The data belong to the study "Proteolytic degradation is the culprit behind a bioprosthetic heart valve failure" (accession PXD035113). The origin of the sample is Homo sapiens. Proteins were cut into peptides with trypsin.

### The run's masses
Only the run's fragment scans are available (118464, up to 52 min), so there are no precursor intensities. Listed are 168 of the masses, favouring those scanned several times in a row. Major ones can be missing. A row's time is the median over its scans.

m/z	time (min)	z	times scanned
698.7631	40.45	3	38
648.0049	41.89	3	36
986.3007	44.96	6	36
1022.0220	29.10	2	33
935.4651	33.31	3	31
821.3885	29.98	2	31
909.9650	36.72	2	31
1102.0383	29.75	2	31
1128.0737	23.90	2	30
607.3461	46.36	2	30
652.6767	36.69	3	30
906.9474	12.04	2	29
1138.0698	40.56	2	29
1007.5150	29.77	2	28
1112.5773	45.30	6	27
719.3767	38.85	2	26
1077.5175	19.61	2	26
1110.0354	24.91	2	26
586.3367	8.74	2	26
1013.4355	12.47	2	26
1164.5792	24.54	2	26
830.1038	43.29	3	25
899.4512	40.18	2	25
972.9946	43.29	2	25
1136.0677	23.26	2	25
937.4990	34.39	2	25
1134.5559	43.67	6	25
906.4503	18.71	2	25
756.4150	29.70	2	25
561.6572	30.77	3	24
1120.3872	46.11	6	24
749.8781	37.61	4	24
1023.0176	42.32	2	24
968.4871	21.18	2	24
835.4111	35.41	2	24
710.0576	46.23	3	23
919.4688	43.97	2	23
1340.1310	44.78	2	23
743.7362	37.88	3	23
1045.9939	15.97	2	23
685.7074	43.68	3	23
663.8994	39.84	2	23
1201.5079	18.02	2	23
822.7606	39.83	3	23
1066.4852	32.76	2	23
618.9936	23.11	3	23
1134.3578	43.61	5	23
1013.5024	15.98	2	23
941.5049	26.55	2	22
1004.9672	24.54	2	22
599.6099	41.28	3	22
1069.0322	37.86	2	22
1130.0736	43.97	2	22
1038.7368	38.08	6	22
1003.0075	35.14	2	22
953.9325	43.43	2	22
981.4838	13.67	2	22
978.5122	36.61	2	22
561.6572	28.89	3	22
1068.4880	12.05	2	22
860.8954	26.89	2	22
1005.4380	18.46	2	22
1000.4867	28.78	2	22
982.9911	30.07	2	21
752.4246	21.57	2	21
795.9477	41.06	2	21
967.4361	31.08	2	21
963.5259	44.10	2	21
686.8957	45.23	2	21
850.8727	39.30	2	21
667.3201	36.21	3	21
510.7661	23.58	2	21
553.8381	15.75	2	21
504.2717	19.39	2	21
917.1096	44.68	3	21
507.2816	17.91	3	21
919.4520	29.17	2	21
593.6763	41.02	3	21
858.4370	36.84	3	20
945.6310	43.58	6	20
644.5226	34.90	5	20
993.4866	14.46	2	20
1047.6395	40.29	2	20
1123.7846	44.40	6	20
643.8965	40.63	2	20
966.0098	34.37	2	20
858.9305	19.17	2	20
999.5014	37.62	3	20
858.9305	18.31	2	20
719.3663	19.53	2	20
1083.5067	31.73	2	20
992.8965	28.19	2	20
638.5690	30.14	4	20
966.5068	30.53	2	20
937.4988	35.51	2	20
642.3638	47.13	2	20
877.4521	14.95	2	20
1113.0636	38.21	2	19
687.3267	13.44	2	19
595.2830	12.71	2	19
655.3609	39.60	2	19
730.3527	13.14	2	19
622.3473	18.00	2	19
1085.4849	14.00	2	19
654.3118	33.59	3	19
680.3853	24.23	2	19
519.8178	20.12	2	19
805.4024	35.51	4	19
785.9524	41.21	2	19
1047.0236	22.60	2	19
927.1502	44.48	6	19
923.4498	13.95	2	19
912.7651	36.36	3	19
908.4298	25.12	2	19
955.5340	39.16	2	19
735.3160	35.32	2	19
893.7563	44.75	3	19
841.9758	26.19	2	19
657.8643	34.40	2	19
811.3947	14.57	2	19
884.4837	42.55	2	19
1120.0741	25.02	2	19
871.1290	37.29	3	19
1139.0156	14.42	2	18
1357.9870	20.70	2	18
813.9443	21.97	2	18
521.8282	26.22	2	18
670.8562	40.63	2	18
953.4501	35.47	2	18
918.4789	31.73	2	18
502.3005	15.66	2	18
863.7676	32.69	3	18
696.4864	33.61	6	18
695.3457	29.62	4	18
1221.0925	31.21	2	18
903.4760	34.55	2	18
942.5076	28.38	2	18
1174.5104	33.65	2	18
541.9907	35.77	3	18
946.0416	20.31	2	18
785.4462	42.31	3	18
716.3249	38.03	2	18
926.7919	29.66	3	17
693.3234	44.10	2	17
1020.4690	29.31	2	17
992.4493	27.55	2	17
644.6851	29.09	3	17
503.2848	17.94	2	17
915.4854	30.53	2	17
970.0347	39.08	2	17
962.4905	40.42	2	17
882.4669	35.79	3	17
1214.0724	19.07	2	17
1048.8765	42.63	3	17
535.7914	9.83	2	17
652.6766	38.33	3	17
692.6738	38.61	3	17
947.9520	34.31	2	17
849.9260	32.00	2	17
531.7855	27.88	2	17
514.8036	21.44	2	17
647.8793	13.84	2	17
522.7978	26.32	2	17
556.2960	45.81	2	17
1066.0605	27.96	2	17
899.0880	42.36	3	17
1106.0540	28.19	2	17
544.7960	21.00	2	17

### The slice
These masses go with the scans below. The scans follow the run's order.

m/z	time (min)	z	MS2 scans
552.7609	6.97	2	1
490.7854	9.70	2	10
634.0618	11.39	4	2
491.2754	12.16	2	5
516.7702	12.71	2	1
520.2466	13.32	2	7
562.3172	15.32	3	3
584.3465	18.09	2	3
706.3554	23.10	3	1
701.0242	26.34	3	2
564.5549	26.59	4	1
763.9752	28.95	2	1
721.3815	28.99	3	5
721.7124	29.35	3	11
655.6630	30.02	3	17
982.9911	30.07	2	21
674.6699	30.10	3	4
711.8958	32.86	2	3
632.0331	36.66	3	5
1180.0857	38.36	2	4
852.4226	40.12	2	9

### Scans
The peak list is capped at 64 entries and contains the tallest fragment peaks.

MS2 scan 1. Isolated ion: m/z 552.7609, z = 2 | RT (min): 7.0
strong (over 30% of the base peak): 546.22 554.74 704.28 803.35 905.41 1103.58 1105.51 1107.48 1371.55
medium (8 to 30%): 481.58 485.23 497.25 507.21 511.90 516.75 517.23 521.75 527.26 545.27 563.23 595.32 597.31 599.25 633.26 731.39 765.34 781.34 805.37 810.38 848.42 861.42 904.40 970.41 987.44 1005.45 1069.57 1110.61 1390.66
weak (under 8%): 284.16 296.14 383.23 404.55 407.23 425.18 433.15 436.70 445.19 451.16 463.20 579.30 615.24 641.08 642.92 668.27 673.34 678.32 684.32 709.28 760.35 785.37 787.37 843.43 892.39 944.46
Candidates:
- VTTVASHTSDS, probability 0.99
Explained peaks: 704.28: y7, 546.22: y5, 803.35: y8, 633.26: y6, 904.40: y9, 1005.45: y10, 987.44: y10-H2O, 383.23: b4-H2O, 284.16: b3-H2O, 296.14: internal ASH, 615.24: y6-H2O

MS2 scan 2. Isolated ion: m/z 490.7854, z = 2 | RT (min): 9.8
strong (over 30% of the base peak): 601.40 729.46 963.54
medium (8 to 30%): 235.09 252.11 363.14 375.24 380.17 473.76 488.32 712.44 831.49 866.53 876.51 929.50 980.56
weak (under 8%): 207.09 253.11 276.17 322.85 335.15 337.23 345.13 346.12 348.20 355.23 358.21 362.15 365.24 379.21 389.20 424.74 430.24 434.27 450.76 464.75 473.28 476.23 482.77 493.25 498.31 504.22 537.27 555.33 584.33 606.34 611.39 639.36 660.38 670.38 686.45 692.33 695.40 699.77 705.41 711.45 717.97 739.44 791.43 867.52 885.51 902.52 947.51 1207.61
Candidates:
- NHQLIVTR, probability 0.99
Explained peaks: 729.46: y6, 601.40: y5, 488.32: y4, 866.53: y7, 980.56: prec, 375.24: y3, 712.44: y6-NH3, 363.14: b3-NH3, 380.17: b3, 235.09: b2-NH3, 252.11: b2, 493.25: b4, 276.17: y2, 711.45: y6-H2O, 358.21: y3-NH3, 476.23: b4-NH3, 606.34: b5, 705.41: b6, 365.24: y6 2+, 355.23: internal QLI, 379.21: internal HQL, 362.15: b3-H2O

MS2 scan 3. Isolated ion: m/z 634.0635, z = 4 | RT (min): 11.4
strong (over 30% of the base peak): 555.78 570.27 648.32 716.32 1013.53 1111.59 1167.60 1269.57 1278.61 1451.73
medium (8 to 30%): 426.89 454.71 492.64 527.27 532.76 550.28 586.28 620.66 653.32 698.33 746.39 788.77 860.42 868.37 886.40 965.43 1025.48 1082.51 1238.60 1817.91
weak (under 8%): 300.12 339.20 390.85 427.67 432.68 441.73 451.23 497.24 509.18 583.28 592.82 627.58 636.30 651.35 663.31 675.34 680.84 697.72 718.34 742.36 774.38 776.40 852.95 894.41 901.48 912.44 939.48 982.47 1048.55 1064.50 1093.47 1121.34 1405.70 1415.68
Candidates:
- GDTGAKGEP(ox)GPVGVQGPP(ox)GPAGEEGKR, probability 0.35
Explained peaks: 1278.61: y13-NH3, 555.78: y11 2+, 1451.73: y15, 570.27: b13 2+, 648.32: y13 2+, 716.32: b8, 965.43: b11-H2O, 886.40: b10, 1817.91: y19, 868.37: b10-H2O, 1082.51: b12, 1238.60: b14, 532.76: b12-H2O 2+, 746.39: y7, 675.34: y6, 300.12: internal GEP(ox), 1405.70: b16-H2O, 852.95: y18 2+, 1064.50: b12-H2O

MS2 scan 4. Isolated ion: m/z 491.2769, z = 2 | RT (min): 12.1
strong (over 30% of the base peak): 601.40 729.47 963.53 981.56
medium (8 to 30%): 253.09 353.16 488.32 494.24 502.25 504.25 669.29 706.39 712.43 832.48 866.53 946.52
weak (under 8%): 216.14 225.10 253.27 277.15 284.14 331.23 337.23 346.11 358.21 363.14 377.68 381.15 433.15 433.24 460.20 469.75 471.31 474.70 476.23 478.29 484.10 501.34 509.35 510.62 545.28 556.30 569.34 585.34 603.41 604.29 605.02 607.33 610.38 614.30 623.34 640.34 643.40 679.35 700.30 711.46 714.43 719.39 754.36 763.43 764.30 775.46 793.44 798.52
Relative to scan 2, the neutral mass is about 0.98 Da heavier. Recurring here: scan 2's y4, y5, y6 and y7. Moved by the same mass: scan 2's b2 to 253.09, b3 to 381.15, b4 to 494.24, b5 to 607.33, b6 to 706.39.
Candidates:
- N(deam)HQLIVTR, probability 0.99
Explained peaks: 729.47: y6, 601.40: y5, 488.32: y4, 712.43: y6-NH3, 866.53: y7, 494.24: b4, 706.39: b6, 353.16: a3, 253.09: b2, 711.46: y6-H2O, 358.21: y3-NH3, 381.15: b3, 607.33: b5, 476.23: b4-H2O, 363.14: b3-H2O

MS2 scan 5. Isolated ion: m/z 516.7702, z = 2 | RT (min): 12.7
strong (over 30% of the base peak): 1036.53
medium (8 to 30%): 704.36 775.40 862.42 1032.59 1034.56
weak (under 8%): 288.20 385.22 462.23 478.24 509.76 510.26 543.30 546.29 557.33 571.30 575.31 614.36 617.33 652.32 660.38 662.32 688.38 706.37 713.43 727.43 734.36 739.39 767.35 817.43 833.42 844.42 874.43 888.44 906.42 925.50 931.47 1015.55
Candidates:
- (cam)-ISASAEELR, probability 0.85
Explained peaks: 862.42: y8, 775.40: y7, 704.36: y6, 617.33: y5, 546.29: y4, 844.42: y8-H2O, 288.20: y2

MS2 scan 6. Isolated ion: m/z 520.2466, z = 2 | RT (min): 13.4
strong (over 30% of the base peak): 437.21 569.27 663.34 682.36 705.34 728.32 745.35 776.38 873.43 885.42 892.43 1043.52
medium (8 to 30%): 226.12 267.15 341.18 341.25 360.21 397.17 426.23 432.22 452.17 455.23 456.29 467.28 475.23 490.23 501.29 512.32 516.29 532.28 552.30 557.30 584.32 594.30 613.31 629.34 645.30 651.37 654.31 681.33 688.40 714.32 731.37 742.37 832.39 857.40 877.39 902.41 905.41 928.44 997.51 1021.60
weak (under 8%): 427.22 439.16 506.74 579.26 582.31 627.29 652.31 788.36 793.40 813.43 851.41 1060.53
Candidates:
- GGN(deam)QLYC(cam)VK, probability 0.50
- GGNQ(deam)LYC(cam)VK, probability 0.10
Explained peaks for the first candidate: 682.36: y5, 569.27: y4, 793.40: y6-NH3

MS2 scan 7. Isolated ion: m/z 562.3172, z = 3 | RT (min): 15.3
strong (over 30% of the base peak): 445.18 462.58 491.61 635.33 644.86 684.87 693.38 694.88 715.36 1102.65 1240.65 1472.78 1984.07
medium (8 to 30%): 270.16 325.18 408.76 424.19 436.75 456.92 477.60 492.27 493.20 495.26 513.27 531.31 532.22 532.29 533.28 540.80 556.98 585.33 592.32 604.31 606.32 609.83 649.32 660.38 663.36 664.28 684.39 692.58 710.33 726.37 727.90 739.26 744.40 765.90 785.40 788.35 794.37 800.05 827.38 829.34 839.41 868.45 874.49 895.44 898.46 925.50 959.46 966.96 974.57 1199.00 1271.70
Candidates:
- VLSPADKTNVKAAWGK, probability 0.90
Explained peaks: 693.38: y13 2+, 1102.65: y10, 644.86: y12 2+, 1472.78: y14, 684.87: y13-NH3 2+, 532.29: y5, 1271.70: y12-NH3, 513.27: internal PADKT, 727.90: y14-H2O 2+, 660.38: y6, 684.39: y13-H2O 2+

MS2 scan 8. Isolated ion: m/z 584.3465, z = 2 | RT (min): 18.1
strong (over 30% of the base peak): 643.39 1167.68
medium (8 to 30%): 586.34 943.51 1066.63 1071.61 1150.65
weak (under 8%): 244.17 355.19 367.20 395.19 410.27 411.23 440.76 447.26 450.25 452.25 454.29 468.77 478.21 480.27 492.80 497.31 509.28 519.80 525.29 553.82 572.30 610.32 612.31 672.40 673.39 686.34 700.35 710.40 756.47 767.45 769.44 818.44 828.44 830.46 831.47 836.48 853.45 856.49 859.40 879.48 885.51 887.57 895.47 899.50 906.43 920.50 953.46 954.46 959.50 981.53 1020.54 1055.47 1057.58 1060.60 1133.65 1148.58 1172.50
Candidates: none found

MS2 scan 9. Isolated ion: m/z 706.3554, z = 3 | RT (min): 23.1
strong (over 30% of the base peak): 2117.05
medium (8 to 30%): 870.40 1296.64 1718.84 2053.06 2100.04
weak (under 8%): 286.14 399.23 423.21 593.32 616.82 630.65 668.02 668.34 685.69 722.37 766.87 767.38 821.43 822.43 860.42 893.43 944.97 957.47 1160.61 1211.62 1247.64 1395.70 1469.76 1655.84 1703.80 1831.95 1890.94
Candidates:
- DLGIWHVPNKSPM(ox)QHWR, probability 0.98
Explained peaks: 2117.05: prec, 1296.64: y10, 1718.84: y13, 870.40: y6, 1395.70: y11, 1247.64: b11, 944.97: y15 2+, 423.21: internal WHV, 668.02: y16 3+, 286.14: b3, 766.87: y12 2+, 399.23: b4, 1160.61: b10, 722.37: b6, 821.43: b7

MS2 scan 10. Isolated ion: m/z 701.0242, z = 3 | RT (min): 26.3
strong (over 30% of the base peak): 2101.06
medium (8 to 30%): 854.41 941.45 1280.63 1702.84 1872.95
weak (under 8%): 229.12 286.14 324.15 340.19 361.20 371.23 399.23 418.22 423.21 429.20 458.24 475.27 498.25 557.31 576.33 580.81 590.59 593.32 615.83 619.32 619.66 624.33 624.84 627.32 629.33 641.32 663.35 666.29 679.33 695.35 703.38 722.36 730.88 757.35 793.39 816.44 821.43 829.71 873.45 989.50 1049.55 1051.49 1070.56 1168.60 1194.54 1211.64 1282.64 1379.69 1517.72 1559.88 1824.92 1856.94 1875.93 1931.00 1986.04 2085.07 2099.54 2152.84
Against scan 9, the neutral mass is about 15.99 Da lighter. Shared peaks include that scan's b3, b4, b6 and b7. Shifted by that mass: that scan's y6 to 854.41, y10 to 1280.63, y11 to 1379.69, y13 to 1702.84.
Candidates:
- DLGIWHVPNKSPMQHWR, probability 0.99
Explained peaks: 2101.06: prec, 1872.95: y15, 1280.63: y10, 854.41: y6, 941.45: y7, 1702.84: y13, 1986.04: y16, 423.21: internal WHV, 1379.69: y11, 821.43: b7, 286.14: b3, 722.36: b6, 498.25: y3, 695.35: prec-NH3 3+, 371.23: a4, 793.39: b14-H2O 2+, 757.35: y5, 624.33: b11 2+, 361.20: y2, 399.23: b4, 580.81: b10 2+

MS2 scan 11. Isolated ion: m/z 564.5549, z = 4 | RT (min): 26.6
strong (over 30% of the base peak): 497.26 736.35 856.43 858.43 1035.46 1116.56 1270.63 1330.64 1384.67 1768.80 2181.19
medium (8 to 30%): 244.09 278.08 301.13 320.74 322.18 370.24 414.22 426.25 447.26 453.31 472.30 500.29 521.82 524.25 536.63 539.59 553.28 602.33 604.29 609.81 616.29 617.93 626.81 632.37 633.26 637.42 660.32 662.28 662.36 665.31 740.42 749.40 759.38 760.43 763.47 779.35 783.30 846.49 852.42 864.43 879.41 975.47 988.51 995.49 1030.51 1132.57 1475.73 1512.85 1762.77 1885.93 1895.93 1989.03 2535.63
Candidates:
- LKKPVAFSDYIHPVC(cam)LPDR, probability 0.90
Explained peaks: 856.43: y7, 736.35: y12 2+, 1384.67: y11, 759.38: y6, 660.32: y5, 1885.93: y16, 500.29: y4, 975.47: y8-H2O, 626.81: y10-NH3 2+

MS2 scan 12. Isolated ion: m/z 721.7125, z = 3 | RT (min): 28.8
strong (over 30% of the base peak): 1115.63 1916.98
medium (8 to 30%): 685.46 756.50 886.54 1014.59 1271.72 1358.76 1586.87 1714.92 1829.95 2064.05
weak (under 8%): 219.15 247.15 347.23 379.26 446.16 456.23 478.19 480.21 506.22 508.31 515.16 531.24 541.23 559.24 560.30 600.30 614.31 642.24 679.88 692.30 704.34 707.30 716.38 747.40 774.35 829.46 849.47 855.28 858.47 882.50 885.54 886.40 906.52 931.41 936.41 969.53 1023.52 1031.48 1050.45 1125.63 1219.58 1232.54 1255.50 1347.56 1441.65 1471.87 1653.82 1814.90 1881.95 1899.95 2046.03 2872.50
Candidates:
- VFSN(deam)GADLSGVTEEAPLKLSK, probability 0.85
Explained peaks: 1916.98: y19, 1115.63: y10, 1271.72: y12, 685.46: y6, 2064.05: y20, 1829.95: y18, 1714.92: y17, 1358.76: y13, 1014.59: y9, 1586.87: y15, 756.50: y7, 2046.03: y20-H2O, 1471.87: y14, 885.54: y8, 1899.95: y19-NH3, 247.15: b2, 347.23: y3, 219.15: a2, 679.88: y13 2+, 931.41: b10-H2O, 1023.52: y20-H2O 2+, 829.46: y16 2+, 1031.48: b11-NH3, 506.22: b5

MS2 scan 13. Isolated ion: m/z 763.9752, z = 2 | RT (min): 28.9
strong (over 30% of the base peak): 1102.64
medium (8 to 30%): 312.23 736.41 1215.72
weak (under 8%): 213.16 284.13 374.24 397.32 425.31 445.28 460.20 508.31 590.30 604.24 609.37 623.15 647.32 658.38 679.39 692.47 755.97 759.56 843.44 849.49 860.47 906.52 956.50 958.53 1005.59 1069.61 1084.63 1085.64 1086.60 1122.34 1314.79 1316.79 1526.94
Candidates:
- VIVIPVGIGPHANLK, probability 0.99
Explained peaks: 1102.64: y11, 312.23: b3, 1215.72: y12, 736.41: y7, 213.16: b2, 906.52: y9, 679.39: y6, 1005.59: y10, 397.32: a4, 1314.79: y13, 425.31: b4, 849.49: y8, 374.24: y3, 445.28: y4, 1526.94: prec

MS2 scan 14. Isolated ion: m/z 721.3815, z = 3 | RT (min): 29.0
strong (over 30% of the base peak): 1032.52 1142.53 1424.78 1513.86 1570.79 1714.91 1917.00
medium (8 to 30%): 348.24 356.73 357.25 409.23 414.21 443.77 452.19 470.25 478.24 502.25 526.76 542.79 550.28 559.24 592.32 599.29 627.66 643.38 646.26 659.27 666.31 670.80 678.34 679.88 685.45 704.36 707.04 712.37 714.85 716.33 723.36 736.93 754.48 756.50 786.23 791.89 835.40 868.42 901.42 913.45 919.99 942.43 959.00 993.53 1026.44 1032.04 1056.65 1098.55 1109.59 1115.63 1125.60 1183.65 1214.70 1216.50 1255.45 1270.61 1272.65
Against scan 12, the neutral mass is about 0.99 Da lighter. Shared peaks include that scan's y6, y7, y10, y13 2+ and y17.
Candidates:
- VFSNGADLSGVTEEAPLKLSK, probability 0.90
Explained peaks: 1714.91: y17, 685.45: y6, 679.88: y13 2+, 1032.04: y20 2+, 756.50: y7, 1214.70: y11, 1115.63: y10, 559.24: b6-NH3

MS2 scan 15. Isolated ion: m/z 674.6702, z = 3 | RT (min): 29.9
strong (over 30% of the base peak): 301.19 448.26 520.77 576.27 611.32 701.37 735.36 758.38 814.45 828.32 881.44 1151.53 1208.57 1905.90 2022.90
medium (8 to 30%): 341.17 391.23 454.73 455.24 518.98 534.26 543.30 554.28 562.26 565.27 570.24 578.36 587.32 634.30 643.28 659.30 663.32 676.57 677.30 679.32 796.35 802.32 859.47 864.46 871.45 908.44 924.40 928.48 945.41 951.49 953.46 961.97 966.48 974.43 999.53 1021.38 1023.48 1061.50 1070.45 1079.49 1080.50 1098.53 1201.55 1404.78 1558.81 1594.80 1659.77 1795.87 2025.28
Candidates: no confident match

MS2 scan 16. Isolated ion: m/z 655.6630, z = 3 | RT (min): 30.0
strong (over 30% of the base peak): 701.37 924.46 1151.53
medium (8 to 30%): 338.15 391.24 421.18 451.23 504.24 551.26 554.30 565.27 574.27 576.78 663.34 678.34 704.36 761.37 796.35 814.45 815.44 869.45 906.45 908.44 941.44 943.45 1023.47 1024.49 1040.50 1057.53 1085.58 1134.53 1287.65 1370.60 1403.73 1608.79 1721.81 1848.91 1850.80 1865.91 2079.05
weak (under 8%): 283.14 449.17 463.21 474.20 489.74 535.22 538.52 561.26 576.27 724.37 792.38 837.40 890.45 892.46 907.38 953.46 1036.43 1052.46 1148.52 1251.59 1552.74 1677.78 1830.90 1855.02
Candidates:
- VQEAHLTEDQIFYFPK, probability 0.99
Explained peaks: 701.37: y5, 924.46: y15-H2O 2+, 1151.53: b10, 1023.47: b9, 554.30: y4, 1287.65: y10, 814.45: y6, 391.24: y3, 908.44: b8, 1848.91: y15-NH3, 1134.53: b10-NH3, 1865.91: y15, 1040.50: y8-NH3, 338.15: internal EAH, 565.27: b5, 451.23: internal EAHL, 1608.79: y13, 1721.81: b14, 504.24: internal DQIF, 1057.53: y8, 890.45: b8-H2O, 283.14: b5 2+, 576.27: b10 2+

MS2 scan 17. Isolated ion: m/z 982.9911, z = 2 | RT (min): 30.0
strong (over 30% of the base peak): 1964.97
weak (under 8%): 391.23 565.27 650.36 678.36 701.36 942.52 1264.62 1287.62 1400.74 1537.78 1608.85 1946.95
Same neutral mass as scan 16, in a different charge state and at about the same time. The peaks in common include that scan's b5, y3 and y5.
Candidates:
- VQEAHLTEDQIFYFPK, probability 0.90
Explained peaks: 1964.97: prec, 1287.62: y10, 1264.62: b11, 678.36: b6, 1537.78: y12, 565.27: b5, 1400.74: y11, 701.36: y5, 942.52: y7, 391.23: y3, 650.36: a6

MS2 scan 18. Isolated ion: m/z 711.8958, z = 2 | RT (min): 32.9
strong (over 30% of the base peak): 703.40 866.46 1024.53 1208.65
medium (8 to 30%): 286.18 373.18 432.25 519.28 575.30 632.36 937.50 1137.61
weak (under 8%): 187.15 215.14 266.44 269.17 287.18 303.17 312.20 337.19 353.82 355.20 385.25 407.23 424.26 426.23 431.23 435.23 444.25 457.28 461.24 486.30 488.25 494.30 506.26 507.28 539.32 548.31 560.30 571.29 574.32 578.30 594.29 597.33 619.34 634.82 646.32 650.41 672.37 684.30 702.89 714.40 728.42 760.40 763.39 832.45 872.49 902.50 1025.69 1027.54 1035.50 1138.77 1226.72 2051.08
Candidates:
- TLAISAYALSLGDK, probability 0.99
Explained peaks: 1024.53: y10, 1208.65: y12, 703.40: y7, 866.46: y8, 286.18: b3, 632.36: y6, 519.28: y5, 937.50: y9, 432.25: y4, 1137.61: y11, 385.25: internal LAIS, 539.32: b6-H2O, 187.15: a2, 215.14: b2, 435.23: internal ISAY, 486.30: b5, 560.30: y11-H2O 2+, 702.89: prec-H2O 2+

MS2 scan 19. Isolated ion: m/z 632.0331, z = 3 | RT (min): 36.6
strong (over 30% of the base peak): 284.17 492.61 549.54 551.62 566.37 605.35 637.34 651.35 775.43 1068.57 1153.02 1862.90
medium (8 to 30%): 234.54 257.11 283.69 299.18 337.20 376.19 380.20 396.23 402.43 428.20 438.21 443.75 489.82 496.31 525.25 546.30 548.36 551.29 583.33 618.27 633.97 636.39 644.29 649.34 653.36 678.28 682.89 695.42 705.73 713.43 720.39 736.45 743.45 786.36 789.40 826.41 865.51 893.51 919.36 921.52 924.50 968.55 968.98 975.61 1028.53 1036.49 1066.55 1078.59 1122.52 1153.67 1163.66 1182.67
Candidates:
- APELLGGPSVFLFPPKPK, probability 0.45
Explained peaks: 566.37: y5, 1068.57: b11, 921.52: b10, 283.69: y5 2+, 713.43: y6, 1163.66: b12-H2O, 893.51: a10

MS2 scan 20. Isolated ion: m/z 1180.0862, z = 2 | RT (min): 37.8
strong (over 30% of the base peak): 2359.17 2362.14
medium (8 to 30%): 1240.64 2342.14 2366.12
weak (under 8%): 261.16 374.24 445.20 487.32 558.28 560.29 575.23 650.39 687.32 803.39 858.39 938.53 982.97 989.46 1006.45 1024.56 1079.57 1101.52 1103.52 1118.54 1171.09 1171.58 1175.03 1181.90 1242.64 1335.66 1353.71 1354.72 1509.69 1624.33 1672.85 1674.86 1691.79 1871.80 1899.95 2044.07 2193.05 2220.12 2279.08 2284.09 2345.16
Candidates:
- SDIEIENGFISESSSIYILNK at M+1, probability 0.35
- SDIEIEN(deam)GFISESSSIYILNK, probability 0.35
Explained peaks for the first candidate: 1240.64: y11, 650.39: y5, 374.24: y3, 558.28: b5, 1118.54: b10, 487.32: y4, 445.20: b4, 687.32: b6, 1024.56: y9, 1354.72: y12 iso1, 1353.71: y12, 261.16: y2, 858.39: b8

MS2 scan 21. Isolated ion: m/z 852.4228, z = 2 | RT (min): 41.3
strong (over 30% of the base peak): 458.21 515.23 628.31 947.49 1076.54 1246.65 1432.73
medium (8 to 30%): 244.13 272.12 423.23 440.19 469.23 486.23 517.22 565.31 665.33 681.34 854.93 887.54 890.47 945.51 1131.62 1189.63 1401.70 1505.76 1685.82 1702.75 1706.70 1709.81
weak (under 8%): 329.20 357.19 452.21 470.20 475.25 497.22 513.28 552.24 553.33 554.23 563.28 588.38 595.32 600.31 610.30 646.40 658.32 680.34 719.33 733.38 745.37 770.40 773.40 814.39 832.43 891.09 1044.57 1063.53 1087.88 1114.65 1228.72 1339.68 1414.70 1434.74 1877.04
Candidates:
- (cam)-DVWGIEGPIDAAFTR, probability 0.70
Explained peaks: 1432.73: y13, 1076.54: y10, 515.23: b4, 1246.65: y12, 947.49: y9, 628.31: b5, 458.21: b3, 890.47: y8, 565.31: y5, 486.23: internal WGIE, 1189.63: y11, 272.12: b2, 423.23: y3, 440.19: b3-H2O, 244.13: a2, 680.34: y6, 610.30: b5-H2O, 600.31: a5, 497.22: b4-H2O, 1414.70: y13-H2O, 595.32: y11 2+, 357.19: internal WGI

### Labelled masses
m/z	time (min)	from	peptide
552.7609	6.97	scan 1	VTTVASHTSDS
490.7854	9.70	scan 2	NHQLIVTR
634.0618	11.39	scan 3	GDTGAKGEP(ox)GPVGVQGPP(ox)GPAGEEGKR (only a guess)
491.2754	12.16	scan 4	N(deam)HQLIVTR
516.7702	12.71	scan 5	(cam)-ISASAEELR
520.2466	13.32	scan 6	GGN(deam)QLYC(cam)VK (uncertain)
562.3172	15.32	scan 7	VLSPADKTNVKAAWGK
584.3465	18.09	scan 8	unknown
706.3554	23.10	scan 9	DLGIWHVPNKSPM(ox)QHWR
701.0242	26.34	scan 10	DLGIWHVPNKSPMQHWR
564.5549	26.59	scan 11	LKKPVAFSDYIHPVC(cam)LPDR
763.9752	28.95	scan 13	VIVIPVGIGPHANLK
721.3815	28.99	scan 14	VFSNGADLSGVTEEAPLKLSK
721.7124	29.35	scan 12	VFSN(deam)GADLSGVTEEAPLKLSK
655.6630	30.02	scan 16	VQEAHLTEDQIFYFPK
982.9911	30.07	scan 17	VQEAHLTEDQIFYFPK
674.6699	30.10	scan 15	unknown
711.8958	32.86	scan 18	TLAISAYALSLGDK
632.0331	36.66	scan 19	APELLGGPSVFLFPPKPK (only a guess)
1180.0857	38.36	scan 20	SDIEIENGFISESSSIYILNK at M+1 (only a guess)
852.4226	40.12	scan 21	(cam)-DVWGIEGPIDAAFTR (uncertain)